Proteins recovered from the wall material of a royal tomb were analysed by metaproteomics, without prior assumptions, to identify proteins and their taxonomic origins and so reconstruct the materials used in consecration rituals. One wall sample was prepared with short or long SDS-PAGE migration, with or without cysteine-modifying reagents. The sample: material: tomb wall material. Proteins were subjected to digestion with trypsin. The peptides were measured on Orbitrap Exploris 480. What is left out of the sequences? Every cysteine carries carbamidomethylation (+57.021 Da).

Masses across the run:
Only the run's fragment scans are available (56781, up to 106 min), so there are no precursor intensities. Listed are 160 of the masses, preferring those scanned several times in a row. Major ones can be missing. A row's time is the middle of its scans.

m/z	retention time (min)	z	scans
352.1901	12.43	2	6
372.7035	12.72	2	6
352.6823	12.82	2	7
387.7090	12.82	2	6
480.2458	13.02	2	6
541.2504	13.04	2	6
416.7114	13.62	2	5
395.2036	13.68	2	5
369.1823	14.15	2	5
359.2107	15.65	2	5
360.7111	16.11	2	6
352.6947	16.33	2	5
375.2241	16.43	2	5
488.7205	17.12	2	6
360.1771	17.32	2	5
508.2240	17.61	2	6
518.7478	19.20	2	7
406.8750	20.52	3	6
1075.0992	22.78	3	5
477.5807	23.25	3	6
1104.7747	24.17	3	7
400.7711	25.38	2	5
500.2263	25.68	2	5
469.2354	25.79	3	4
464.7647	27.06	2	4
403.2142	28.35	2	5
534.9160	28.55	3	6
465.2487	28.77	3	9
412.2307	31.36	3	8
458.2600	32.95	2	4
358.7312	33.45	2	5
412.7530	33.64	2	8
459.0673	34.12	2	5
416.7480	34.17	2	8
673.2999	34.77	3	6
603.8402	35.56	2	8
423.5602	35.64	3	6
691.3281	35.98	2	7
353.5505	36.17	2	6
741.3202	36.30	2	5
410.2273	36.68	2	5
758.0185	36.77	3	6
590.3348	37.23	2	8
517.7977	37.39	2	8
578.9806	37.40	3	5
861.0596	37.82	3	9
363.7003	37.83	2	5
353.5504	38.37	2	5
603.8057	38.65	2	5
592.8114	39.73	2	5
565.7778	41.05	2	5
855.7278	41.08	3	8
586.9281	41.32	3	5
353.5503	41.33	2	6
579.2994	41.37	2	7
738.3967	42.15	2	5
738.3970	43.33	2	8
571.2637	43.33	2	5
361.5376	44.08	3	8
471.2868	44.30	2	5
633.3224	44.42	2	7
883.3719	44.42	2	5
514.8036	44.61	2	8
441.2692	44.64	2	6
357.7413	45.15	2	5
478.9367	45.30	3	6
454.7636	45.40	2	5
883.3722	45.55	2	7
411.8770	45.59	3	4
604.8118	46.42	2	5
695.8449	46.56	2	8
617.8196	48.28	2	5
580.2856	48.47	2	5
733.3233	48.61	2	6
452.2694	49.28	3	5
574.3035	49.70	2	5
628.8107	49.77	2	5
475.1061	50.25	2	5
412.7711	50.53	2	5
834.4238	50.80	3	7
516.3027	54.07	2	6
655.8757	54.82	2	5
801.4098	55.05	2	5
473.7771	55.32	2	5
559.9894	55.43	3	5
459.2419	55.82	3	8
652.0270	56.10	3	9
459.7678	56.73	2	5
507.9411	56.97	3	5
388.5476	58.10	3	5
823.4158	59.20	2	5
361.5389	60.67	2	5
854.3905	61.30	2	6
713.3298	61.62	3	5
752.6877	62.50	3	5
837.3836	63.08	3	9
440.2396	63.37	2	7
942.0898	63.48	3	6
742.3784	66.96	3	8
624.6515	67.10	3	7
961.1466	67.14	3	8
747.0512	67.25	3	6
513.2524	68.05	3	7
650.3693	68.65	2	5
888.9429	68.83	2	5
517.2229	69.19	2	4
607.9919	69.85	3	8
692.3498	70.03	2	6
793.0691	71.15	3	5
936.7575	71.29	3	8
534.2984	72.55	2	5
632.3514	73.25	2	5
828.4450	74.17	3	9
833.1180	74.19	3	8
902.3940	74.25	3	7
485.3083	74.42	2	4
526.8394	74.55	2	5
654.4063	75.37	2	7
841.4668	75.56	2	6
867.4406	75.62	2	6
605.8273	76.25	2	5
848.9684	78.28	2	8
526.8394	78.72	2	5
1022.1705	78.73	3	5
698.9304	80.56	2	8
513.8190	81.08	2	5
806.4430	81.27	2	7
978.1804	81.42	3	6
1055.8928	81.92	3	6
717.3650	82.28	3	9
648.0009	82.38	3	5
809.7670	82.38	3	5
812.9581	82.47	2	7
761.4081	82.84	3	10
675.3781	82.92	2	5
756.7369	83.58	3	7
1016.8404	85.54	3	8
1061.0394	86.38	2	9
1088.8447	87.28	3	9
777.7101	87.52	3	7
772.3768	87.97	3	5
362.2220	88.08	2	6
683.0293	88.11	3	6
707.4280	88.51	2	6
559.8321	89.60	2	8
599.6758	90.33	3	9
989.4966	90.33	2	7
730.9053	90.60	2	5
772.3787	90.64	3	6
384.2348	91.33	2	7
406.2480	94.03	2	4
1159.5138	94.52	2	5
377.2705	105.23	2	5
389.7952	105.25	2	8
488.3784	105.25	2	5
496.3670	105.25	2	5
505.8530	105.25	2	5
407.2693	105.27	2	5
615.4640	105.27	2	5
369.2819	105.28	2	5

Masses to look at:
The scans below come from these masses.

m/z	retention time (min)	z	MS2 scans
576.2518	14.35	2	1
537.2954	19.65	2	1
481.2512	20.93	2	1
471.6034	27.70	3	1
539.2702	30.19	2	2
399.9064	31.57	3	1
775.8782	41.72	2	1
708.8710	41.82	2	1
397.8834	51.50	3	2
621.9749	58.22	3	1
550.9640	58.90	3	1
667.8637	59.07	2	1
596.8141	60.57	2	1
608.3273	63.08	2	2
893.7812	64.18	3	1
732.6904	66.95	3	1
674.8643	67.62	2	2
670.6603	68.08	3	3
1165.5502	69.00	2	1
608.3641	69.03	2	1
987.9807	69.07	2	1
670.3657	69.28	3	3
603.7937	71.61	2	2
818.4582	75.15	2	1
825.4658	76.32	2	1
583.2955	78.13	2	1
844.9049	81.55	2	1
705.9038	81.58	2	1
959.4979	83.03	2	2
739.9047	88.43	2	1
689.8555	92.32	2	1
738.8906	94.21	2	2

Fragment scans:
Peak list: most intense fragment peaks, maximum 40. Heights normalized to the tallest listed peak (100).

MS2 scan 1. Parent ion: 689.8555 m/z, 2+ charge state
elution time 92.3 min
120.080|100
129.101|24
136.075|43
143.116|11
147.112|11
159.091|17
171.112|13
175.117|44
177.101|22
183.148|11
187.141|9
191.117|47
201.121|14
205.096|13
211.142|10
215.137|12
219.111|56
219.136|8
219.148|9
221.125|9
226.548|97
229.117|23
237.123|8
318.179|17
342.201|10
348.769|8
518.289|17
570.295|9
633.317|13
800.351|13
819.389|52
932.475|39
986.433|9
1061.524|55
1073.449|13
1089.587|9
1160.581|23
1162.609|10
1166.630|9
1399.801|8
Possible sequences: {"AFVELWDEITR": 0.99}
Explained peaks:
120.08	immonium F
219.11	b2
1061.52	y8
819.39	y6
191.12	a2
175.12	y1
932.48	y7
229.12	internal VE
1160.58	y9
518.29	y4
318.18	b3
159.09	immonium W
201.12	internal VE-CO
633.32	y5
215.14	internal IT
342.20	internal VEL
187.14	internal IT-CO

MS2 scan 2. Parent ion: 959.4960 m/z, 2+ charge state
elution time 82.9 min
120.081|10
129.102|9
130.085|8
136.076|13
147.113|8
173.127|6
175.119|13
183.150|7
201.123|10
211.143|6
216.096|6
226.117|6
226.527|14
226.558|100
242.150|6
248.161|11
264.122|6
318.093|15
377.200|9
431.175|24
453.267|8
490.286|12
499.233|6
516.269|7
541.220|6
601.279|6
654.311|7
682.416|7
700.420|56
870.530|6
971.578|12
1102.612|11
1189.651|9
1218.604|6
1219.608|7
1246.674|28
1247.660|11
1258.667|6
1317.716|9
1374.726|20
Possible sequences: {"LSDDLGAGSMTGLPIIETK": 0.99}
Explained peaks:
700.42	y6
1246.67	y12
431.18	b4
1374.73	y14
318.09	internal SDD
490.29	y4
971.58	y9
248.16	y2
1102.61	y10
201.12	b2
129.10	y1-H2O
377.20	y3
1317.72	y13
1189.65	y11
147.11	y1
453.27	internal PIIE
130.09	y1-NH3
654.31	b7-H2O
682.42	y6-H2O
183.15	internal LP-CO
870.53	y8
601.28	b6
242.15	internal LGA
216.10	internal AGS
211.14	internal LP
173.13	a2

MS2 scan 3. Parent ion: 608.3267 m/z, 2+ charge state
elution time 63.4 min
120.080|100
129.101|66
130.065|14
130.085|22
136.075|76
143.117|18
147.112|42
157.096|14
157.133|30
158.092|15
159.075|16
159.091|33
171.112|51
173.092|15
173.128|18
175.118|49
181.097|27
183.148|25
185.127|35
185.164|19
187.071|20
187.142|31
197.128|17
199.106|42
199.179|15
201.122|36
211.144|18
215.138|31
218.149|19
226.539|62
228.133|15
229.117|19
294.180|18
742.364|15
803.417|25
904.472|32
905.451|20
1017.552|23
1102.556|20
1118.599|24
Possible sequences: {"PTITNDGVSIAK": 0.90}
Explained peaks:
129.10	y1-H2O
171.11	a2
147.11	y1
199.11	b2
201.12	y2-NH3
904.47	y9
181.10	b2-H2O
803.42	y8
1118.60	y11
1017.55	y10
130.09	y1-NH3
218.15	y2
294.18	b3-H2O

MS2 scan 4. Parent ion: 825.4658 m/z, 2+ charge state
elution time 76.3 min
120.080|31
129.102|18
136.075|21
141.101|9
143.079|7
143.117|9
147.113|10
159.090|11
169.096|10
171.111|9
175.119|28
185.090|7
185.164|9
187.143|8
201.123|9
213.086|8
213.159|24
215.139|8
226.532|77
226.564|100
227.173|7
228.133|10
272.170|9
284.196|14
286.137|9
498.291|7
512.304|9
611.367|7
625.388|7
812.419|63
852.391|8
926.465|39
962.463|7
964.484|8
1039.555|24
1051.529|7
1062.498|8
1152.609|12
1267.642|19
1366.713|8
Possible sequences: {"VLAVDLLNPSPAAE[+14.0157]AR": 0.80}
Explained peaks:
812.42	y8
926.47	y9
175.12	y1
1039.56	y10
213.16	b2
1267.64	y12
284.20	b3
185.16	a2
286.14	internal AVD
1366.71	y13
611.37	b6
498.29	b5

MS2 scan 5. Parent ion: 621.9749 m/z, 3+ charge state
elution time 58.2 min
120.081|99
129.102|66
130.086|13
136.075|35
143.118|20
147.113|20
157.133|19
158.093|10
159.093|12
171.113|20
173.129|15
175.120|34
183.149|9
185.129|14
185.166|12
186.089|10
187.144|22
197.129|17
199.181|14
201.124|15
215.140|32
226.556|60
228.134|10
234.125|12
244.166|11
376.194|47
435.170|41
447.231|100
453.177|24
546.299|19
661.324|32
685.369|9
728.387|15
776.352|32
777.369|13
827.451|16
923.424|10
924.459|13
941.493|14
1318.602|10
Possible sequences: {"LKELDEVNFDDVAGSGR": 0.98}
Explained peaks:
447.23	y5
120.08	immonium F
376.19	y4
175.12	y1
776.35	y8
661.32	y7
143.12	internal VA-CO
171.11	internal VA
546.30	y6
827.45	b7
728.39	b6
941.49	b8
924.46	b8-NH3
923.42	y9
158.09	y1-NH3
228.13	internal VAG

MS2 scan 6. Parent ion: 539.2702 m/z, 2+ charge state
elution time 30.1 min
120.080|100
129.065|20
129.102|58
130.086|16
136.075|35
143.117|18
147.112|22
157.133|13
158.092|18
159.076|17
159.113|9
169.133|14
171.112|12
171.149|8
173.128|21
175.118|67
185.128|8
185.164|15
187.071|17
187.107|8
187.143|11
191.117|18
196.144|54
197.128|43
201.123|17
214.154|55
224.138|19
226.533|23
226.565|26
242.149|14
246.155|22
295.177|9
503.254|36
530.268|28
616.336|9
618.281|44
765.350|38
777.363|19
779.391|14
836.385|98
Possible sequences: {"QIAFDQEAR": 0.99}
Explained peaks:
120.08	immonium F
836.39	y7
175.12	y1
214.15	a2
618.28	y5
765.35	y6
503.25	y4
530.27	prec-H2O++
246.16	y2
224.14	b2-H2O
158.09	y1-NH3
242.15	b2
157.13	internal IA-CO
295.18	b3-H2O
185.13	internal IA

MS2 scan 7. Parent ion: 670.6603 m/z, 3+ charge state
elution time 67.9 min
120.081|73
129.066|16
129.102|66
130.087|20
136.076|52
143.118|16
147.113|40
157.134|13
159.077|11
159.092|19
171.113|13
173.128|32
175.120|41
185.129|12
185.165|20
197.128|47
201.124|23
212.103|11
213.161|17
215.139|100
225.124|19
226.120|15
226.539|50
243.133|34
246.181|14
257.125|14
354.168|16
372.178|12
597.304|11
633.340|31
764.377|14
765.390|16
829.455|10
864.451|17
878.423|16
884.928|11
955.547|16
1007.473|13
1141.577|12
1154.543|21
Possible sequences: {"EIELENKFENMGAQMVK": 0.99}
Explained peaks:
215.14	a2
120.08	immonium F
129.10	y1-H2O
147.11	y1
243.13	b2
633.34	y6
1154.54	y10
130.09	y1-NH3
225.12	b2-H2O
354.17	b3-H2O
129.07	internal GA
878.42	y8
764.38	y7
257.13	internal GAQ
246.18	y2
1007.47	y9
372.18	b3

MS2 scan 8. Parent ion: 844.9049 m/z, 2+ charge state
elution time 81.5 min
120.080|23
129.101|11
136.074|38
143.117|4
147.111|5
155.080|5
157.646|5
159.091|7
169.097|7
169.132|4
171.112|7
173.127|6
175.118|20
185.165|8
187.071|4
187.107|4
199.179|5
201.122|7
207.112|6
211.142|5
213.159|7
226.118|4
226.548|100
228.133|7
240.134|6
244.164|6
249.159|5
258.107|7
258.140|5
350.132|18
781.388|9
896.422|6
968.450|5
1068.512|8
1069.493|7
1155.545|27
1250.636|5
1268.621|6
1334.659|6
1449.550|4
Possible sequences: {"YADALSTADNIMTFR": 0.95}
Explained peaks:
136.07	immonium Y
1155.55	y10
120.08	immonium F
175.12	y1
350.13	b3
1068.51	y9
258.11	internal ADA
1268.62	y11
207.11	a2
896.42	y7

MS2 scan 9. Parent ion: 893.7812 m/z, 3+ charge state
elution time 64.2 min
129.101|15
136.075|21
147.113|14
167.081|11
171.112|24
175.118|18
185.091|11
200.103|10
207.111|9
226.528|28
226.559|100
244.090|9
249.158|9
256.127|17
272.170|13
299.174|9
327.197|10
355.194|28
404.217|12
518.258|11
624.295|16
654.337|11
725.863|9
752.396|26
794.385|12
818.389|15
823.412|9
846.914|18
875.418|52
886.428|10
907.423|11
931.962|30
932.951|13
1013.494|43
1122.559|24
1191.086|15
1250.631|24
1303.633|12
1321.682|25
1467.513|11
Possible sequences: {"LGEPSAVYIGGADGAAGAAEAVKGYGAEK": 0.90}
Explained peaks:
875.42	y20++
1013.49	y22++
931.96	y21++
355.19	internal PSAV
752.40	y7
1321.68	y14
171.11	b2
1122.56	y11
1250.63	y13
136.08	immonium Y
846.91	y19++
256.13	internal PSA
624.30	y6
129.10	y1-H2O
818.39	y18++
147.11	y1
404.22	y4
654.34	b7
518.26	internal PSAVY
185.09	internal PS
167.08	internal PS-H2O
200.10	internal GAA
244.09	internal GAD

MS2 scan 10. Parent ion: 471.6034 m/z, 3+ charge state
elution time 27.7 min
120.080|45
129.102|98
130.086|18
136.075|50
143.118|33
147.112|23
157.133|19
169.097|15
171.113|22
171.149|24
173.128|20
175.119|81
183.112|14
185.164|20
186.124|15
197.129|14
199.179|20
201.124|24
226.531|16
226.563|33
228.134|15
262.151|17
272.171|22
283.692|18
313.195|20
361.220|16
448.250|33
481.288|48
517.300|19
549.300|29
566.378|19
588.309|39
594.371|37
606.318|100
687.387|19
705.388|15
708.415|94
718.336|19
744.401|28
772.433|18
Possible sequences: {"GVRPAINVGTSVSR": 0.99}
Explained peaks:
606.32	y6
129.10	a2
708.42	b7
175.12	y1
481.29	b5
588.31	y6-H2O
594.37	b6
448.25	y4
549.30	y5
313.20	b3
566.38	a6
262.15	y2
361.22	y3
228.13	internal IN
705.39	y7
169.10	internal PA

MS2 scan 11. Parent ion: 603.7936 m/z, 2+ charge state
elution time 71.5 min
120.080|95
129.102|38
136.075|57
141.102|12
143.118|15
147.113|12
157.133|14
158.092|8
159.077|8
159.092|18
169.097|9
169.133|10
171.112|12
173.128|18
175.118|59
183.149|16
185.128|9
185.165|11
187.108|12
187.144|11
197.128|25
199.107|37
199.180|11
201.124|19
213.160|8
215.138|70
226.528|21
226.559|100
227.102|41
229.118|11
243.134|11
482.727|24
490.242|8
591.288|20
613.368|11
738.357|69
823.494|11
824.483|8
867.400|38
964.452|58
Possible sequences: {"ELPEFTWER": 0.99}
Explained peaks:
120.08	immonium F
215.14	a2
738.36	y5
175.12	y1
964.45	y7
227.10	internal PE
867.40	y6
199.11	internal PE-CO
482.73	y7++
591.29	y4
159.09	immonium W
243.13	b2
490.24	y3
158.09	y1-NH3

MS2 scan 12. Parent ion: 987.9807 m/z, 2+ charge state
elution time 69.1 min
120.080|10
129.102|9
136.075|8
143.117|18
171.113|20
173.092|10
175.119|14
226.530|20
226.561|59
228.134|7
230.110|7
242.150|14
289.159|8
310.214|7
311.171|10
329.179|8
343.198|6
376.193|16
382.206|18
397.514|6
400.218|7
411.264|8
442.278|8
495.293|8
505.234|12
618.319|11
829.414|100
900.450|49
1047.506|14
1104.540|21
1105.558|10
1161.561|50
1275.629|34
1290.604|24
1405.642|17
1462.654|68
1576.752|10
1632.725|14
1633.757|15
Possible sequences: {"GLATGLGDEGGFAPNLESNR": 0.99}
Explained peaks:
829.41	y7
1462.65	y14
1161.56	y11
900.45	y8
1290.60	y12
1104.54	y10
171.11	b2
143.12	a2
382.21	b5-H2O
1405.64	y13
376.19	y3
175.12	y1
242.15	b3
505.23	y4
618.32	y5
120.08	immonium F
173.09	internal AT
289.16	y2
495.29	b6-H2O
329.18	internal TGLG
228.13	internal NL
400.22	b5
343.20	b4

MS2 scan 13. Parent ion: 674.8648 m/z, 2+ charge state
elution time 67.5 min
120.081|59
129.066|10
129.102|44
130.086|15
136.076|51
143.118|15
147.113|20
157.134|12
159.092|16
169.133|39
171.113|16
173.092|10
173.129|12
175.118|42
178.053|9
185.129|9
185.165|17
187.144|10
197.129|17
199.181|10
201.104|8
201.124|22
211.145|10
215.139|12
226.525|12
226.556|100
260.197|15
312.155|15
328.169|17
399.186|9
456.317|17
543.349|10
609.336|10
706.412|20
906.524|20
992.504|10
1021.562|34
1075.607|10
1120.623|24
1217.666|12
Possible sequences: {"MPVDSIYSPVLK": 0.99}
Explained peaks:
136.08	immonium Y
129.10	y1-H2O
1021.56	y9
1120.62	y10
147.11	y1
906.52	y8
706.41	y6
456.32	y4
328.17	b3
130.09	y1-NH3
312.16	internal PVD
260.20	y2
1217.67	y11
543.35	y5
609.34	y11++
399.19	internal PVDS
201.10	a2

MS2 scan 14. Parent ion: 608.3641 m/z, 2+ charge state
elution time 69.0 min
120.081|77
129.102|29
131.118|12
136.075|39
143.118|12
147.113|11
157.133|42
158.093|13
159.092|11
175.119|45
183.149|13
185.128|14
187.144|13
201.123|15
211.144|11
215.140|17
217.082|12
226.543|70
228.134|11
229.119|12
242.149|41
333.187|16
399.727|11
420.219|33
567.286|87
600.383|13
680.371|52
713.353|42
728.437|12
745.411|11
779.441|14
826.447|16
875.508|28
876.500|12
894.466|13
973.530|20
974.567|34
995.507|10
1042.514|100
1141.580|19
Possible sequences: {"IQVFQGVVIGR": 0.85}
Explained peaks:
120.08	immonium F
175.12	y1
242.15	b2
974.57	y9
875.51	y8
600.38	y6
158.09	y1-NH3
728.44	y7

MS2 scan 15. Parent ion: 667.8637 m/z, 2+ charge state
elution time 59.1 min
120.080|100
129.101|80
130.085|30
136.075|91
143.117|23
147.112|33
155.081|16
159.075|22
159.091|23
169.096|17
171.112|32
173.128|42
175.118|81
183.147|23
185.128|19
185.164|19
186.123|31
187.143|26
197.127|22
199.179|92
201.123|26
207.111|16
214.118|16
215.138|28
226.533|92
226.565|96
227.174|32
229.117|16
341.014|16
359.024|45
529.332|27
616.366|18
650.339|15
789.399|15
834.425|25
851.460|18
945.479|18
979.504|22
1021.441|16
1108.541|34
Possible sequences: {"LIEESFSPALTK": 0.90}
Explained peaks:
120.08	immonium F
199.18	a2
129.10	y1-H2O
1108.54	y10
147.11	y1
227.17	b2
130.09	y1-NH3
529.33	y5
979.50	y9
616.37	y6

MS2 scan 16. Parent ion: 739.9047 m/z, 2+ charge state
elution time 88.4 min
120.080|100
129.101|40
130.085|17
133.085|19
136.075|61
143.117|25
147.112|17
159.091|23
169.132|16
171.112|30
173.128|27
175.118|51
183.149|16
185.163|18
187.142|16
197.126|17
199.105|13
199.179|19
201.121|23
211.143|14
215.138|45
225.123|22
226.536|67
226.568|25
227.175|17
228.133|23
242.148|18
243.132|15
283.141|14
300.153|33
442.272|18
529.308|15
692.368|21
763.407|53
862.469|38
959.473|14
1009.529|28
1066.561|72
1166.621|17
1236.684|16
Possible sequences: {"ELGIGFVAYSPLGR": 0.50, "ELGIGFVAYSPIGR": 0.50}
Explained peaks, taking the likeliest candidate:
120.08	immonium F
1066.56	y10
136.08	immonium Y
763.41	y7
175.12	y1
215.14	a2
862.47	y8
300.15	b3
171.11	internal LG
1009.53	y9
143.12	internal LG-CO
228.13	internal GIG
225.12	b2-H2O
692.37	y6
442.27	y4
1236.68	y12
183.15	internal PL-CO
529.31	y5
243.13	b2
211.14	internal PL

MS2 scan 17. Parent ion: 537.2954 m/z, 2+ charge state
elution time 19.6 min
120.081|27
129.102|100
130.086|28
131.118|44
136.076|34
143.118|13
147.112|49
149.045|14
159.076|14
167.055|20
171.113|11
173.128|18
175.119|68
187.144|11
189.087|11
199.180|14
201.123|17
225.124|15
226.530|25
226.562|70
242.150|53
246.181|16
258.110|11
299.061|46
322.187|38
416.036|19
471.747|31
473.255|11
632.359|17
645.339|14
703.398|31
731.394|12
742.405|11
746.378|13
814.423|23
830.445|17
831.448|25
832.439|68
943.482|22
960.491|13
Possible sequences: {"IQEAGTEVVK": 0.98}
Explained peaks:
129.10	y1-H2O
832.44	y8
242.15	b2
147.11	y1
703.40	y7
471.75	y9-H2O++
130.09	y1-NH3
814.42	y8-H2O
632.36	y6
246.18	y2
225.12	b2-NH3
960.49	y9

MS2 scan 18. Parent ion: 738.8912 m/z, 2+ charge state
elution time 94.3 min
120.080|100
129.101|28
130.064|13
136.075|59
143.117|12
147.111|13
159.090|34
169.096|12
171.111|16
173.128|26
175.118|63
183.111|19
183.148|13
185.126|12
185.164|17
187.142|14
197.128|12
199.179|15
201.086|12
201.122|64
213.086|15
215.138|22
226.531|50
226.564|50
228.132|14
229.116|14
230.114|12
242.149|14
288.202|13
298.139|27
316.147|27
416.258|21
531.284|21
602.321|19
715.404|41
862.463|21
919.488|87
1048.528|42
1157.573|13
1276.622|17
Possible sequences: {"VTDLEGFLADVAAR": 0.99}
Explained peaks:
120.08	immonium F
919.49	y9
201.12	b2
175.12	y1
1048.53	y10
715.40	y7
298.14	b3-H2O
316.15	b3
173.13	a2
531.28	y5
862.46	y8
416.26	y4
602.32	y6
183.11	b2-H2O
171.11	internal VA
242.15	internal VAA
229.12	internal DL
185.13	internal LA
143.12	internal VA-CO

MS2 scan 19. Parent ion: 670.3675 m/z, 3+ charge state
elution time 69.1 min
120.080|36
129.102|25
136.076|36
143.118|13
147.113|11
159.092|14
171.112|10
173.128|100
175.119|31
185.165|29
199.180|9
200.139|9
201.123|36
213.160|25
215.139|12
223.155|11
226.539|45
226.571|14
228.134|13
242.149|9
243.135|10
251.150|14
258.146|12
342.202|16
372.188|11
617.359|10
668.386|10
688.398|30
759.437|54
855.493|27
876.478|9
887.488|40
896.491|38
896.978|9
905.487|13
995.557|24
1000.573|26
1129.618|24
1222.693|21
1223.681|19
Possible sequences: {"SLGSSNQINIVHATVEALR": 0.99}
Explained peaks:
173.13	a2
759.44	y7
896.49	y8
201.12	b2
175.12	y1
688.40	y6
185.17	internal IV-CO
213.16	internal IV
995.56	y9
1222.69	y11
228.13	internal IN
143.12	internal LG-CO
258.15	b3
171.11	internal LG
668.39	y12++
242.15	internal QI
200.14	internal IN-CO
876.48	y16++

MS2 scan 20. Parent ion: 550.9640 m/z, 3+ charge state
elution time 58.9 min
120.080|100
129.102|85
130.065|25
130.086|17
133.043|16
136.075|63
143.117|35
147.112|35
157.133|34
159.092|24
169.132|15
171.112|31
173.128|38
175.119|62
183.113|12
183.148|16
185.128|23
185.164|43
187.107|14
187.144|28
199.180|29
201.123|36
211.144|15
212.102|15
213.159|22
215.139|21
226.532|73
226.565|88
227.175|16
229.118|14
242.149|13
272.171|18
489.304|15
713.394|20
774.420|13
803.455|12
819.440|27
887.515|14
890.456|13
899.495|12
Possible sequences: {"VAHQWPICAVGATLK": 0.90}
Explained peaks:
129.10	y1-H2O
147.11	y1
143.12	a2
171.11	b2
819.44	y8
159.09	immonium W
130.09	y1-NH3
133.04	immonium C(cam)
489.30	y5

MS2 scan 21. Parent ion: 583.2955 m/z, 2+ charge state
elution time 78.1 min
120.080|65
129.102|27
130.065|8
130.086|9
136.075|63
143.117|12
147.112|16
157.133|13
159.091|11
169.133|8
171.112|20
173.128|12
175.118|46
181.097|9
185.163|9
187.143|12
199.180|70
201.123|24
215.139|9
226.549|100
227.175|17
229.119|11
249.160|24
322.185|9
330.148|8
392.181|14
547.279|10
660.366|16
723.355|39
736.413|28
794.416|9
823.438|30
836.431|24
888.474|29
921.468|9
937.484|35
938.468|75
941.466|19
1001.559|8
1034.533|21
Possible sequences: {"MPTLGAWSFR": 0.99}
Explained peaks:
120.08	immonium F
175.12	y1
723.36	y6
937.48	y8
836.43	y7
1034.53	y9
159.09	immonium W
322.19	y2
330.15	b3

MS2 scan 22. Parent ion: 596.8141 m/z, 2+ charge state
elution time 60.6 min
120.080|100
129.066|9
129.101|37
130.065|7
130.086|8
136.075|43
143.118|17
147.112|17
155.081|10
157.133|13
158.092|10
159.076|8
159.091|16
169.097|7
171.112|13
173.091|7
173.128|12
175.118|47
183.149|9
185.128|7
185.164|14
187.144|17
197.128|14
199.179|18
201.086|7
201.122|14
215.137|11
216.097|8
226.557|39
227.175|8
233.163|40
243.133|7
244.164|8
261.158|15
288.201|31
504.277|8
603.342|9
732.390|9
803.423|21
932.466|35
Possible sequences: {"FLEAEVTDLR": 0.99}
Explained peaks:
120.08	immonium F
175.12	y1
233.16	a2
932.47	y8
288.20	y2
803.42	y7
261.16	b2
201.12	internal VT
173.13	internal VT-CO
215.14	internal LE-CO
158.09	y1-NH3
603.34	y5
732.39	y6
504.28	y4
173.09	internal EA-CO
243.13	internal LE
201.09	internal EA

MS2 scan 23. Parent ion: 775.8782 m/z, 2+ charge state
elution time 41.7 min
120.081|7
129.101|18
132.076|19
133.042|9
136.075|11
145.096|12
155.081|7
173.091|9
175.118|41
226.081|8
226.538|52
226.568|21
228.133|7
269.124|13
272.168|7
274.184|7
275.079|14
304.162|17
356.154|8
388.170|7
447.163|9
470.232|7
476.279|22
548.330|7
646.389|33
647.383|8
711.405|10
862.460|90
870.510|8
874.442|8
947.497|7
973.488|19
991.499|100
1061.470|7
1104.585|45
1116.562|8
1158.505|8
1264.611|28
Possible sequences: {"ATNCLESEGITTVR": 0.99}
Explained peaks:
991.50	y9
862.46	y8
1104.59	y10
175.12	y1
646.39	y6
1264.61	y11
476.28	y4
973.49	y9-H2O
275.08	internal NC
269.12	b3-H2O
145.10	a2
173.09	b2
133.04	immonium C(cam)
447.16	b4
1158.51	b11-H2O
274.18	y2
155.08	b2-H2O

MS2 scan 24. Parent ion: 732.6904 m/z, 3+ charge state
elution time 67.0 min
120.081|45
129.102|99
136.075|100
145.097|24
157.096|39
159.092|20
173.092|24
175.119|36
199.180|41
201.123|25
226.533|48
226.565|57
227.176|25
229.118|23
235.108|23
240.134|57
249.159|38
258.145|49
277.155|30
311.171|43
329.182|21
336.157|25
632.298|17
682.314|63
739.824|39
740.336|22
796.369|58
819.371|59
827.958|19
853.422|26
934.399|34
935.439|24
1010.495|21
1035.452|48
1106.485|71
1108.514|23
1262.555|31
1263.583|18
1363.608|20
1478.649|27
Possible sequences: {"GVTAYIIDTGVATDHSEFSGR": 0.99}
Explained peaks:
136.08	immonium Y
129.10	a2
1106.49	y10
682.31	y6
819.37	y7
796.37	y15++
240.13	b3-H2O
258.15	b3
1035.45	y9
120.08	immonium F
311.17	b4-H2O
199.18	internal II-CO
157.10	b2
739.82	y14++
249.16	internal YI-CO
175.12	y1
934.40	y8
277.16	internal YI
1478.65	y14
227.18	internal II
201.12	internal VT
336.16	internal TAY
173.09	internal TA
145.10	internal TA-CO
229.12	internal ID
235.11	internal AY
329.18	b4
1363.61	y13

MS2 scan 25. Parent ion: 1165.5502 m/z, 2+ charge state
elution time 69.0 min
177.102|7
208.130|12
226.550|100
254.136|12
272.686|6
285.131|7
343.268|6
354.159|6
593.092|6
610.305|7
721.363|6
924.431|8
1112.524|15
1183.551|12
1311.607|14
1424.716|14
Possible sequences: {"GFAEAGSDGIIQASTGGAEFASGTK at M+1": 0.60}
Explained peaks:
1112.52	y12
1311.61	y14
1424.72	y15
1183.55	y13
924.43	y10
610.31	y6
177.10	a2
721.36	y7-H2O

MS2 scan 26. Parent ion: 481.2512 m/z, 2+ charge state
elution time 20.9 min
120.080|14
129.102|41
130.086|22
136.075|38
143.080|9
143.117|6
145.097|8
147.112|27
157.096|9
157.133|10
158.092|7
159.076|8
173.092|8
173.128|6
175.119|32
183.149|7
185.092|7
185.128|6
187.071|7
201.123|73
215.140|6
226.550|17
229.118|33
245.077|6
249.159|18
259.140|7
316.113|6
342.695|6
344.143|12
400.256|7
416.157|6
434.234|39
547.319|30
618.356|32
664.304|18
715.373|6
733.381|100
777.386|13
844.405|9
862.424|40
Possible sequences: {"LDDALSATR": 0.99}
Explained peaks:
733.38	y7
201.12	a2
434.23	y4
229.12	b2
618.36	y6
175.12	y1
547.32	y5
344.14	b3
157.13	internal AL-CO
145.10	internal AT-CO
173.09	internal AT
159.08	internal SA
158.09	y1-NH3
259.14	y2-NH3
187.07	internal DA
185.13	internal AL
715.37	y7-H2O

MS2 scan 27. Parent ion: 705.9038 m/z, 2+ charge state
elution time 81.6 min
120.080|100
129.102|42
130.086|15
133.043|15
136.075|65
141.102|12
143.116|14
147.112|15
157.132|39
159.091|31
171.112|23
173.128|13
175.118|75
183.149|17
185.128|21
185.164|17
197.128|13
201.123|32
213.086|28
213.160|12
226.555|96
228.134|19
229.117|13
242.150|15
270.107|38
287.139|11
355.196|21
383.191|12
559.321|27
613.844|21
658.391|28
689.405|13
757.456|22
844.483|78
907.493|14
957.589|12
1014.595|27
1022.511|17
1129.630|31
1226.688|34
Possible sequences: {"ALPDGLSVVALAER": 0.99}
Explained peaks:
844.48	y8
175.12	y1
157.13	a2
270.11	internal PDG
1226.69	y12
1129.63	y11
658.39	y6
1014.60	y10
559.32	y5
757.46	y7
185.13	b2
613.84	y12++
383.19	internal LPDG
957.59	y9
287.14	y2-NH3

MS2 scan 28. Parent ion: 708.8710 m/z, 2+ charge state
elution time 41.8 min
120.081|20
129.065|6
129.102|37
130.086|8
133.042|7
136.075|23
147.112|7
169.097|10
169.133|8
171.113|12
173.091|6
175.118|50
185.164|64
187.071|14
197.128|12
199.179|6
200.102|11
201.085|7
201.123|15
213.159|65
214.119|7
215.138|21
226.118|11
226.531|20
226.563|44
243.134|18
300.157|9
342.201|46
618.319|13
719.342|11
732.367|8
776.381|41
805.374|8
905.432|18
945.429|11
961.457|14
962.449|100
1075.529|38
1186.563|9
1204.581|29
Possible sequences: {"VLEIGEGTSEVQR": 0.99}
Explained peaks:
962.45	y9
213.16	b2
185.16	a2
175.12	y1
342.20	b3
776.38	y7
1075.53	y10
1204.58	y11
215.14	internal LE-CO
905.43	y8
243.13	internal LE
187.07	internal GE
618.32	y5
171.11	internal IG
945.43	y9-NH3
1186.56	y11-H2O
300.16	internal EIG

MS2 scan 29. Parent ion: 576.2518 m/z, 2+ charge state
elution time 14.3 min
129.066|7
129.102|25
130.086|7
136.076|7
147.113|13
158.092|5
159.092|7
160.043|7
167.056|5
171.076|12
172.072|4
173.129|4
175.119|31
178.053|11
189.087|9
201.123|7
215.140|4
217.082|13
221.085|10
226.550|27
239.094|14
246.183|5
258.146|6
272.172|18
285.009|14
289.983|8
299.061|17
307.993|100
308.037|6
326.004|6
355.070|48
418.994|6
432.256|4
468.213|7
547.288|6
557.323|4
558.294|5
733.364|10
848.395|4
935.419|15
Possible sequences: {"TDSDWDREK": 0.99}
Explained peaks:
129.10	y1-H2O
935.42	y7
217.08	b2
147.11	y1
733.36	y5
189.09	a2
130.09	y1-NH3
468.21	y7++
159.09	immonium W
258.15	y2-H2O
547.29	y4
432.26	y3
848.40	y6

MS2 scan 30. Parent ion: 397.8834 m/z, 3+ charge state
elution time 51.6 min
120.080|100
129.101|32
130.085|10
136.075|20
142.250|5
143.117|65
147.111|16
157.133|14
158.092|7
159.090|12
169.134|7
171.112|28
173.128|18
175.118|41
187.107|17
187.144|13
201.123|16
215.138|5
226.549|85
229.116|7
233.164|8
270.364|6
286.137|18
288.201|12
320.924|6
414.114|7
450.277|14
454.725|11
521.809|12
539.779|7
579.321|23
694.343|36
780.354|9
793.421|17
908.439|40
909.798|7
Possible sequences: {"LGLDVDEFRK": 0.99}
Explained peaks:
120.08	immonium F
143.12	a2
908.44	y7
694.34	y5
129.10	y1-H2O
171.11	b2
579.32	y4
286.14	internal GLD
793.42	y6
201.12	internal LD-CO
147.11	y1
450.28	y3
454.73	y7++
130.09	y1-NH3
229.12	internal LD
539.78	y9++

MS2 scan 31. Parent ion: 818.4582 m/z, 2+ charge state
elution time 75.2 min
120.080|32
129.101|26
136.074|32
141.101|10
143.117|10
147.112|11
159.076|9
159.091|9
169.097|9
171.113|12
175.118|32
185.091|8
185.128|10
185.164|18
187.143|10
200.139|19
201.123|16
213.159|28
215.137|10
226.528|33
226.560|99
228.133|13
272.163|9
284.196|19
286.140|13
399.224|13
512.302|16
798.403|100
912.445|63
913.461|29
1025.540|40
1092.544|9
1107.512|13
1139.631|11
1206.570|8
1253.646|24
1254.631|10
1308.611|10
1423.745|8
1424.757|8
Possible sequences: {"VLAVDLLNPSPAAEAR": 0.90}
Explained peaks:
798.40	y8
912.45	y9
1025.54	y10
175.12	y1
213.16	b2
1253.65	y12
284.20	b3
185.16	a2
399.22	internal LAVD
286.14	internal AVD
1424.76	y14 isotope
1423.75	y14

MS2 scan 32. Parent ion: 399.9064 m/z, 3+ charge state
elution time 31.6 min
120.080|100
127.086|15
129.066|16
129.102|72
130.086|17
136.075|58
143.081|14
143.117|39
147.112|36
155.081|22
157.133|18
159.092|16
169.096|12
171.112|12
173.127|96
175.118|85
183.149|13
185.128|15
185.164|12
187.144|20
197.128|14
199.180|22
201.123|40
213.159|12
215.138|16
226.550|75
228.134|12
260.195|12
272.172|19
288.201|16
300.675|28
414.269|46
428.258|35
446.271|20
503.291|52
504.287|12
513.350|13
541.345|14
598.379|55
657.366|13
Possible sequences: {"RLSALGPGGLTR": 0.90}
Explained peaks:
175.12	y1
503.29	y5
428.26	b4
300.68	y6++
446.27	y4
127.09	b2-NH3++
541.35	b5
657.37	y7
513.35	a5
228.13	internal GGL

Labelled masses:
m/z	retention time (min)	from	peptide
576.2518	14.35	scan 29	TDSDWDREK
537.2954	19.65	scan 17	IQEAGTEVVK
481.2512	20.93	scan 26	LDDALSATR
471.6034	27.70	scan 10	GVRPAINVGTSVSR
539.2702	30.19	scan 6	QIAFDQEAR
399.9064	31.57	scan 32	RLSALGPGGLTR
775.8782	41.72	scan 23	ATNCLESEGITTVR
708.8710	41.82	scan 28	VLEIGEGTSEVQR
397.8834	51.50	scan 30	LGLDVDEFRK
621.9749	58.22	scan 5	LKELDEVNFDDVAGSGR
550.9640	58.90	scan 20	VAHQWPICAVGATLK
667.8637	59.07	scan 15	LIEESFSPALTK
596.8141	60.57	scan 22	FLEAEVTDLR
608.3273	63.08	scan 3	PTITNDGVSIAK
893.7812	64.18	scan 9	LGEPSAVYIGGADGAAGAAEAVKGYGAEK
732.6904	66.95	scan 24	GVTAYIIDTGVATDHSEFSGR
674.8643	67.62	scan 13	MPVDSIYSPVLK
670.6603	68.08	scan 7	EIELENKFENMGAQMVK
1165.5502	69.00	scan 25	GFAEAGSDGIIQASTGGAEFASGTK at M+1 (uncertain)
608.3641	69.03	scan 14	IQVFQGVVIGR
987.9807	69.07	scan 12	GLATGLGDEGGFAPNLESNR
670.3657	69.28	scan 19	SLGSSNQINIVHATVEALR
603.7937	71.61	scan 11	ELPEFTWER
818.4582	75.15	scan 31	VLAVDLLNPSPAAEAR
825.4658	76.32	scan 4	VLAVDLLNPSPAAE[+14.0157]AR (uncertain)
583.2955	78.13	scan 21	MPTLGAWSFR
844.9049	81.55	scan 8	YADALSTADNIMTFR
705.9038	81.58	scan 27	ALPDGLSVVALAER
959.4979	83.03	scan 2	LSDDLGAGSMTGLPIIETK
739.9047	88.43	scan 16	ELGIGFVAYSPLGR (I or L uncertain)
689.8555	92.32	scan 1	AFVELWDEITR
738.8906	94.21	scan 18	VTDLEGFLADVAAR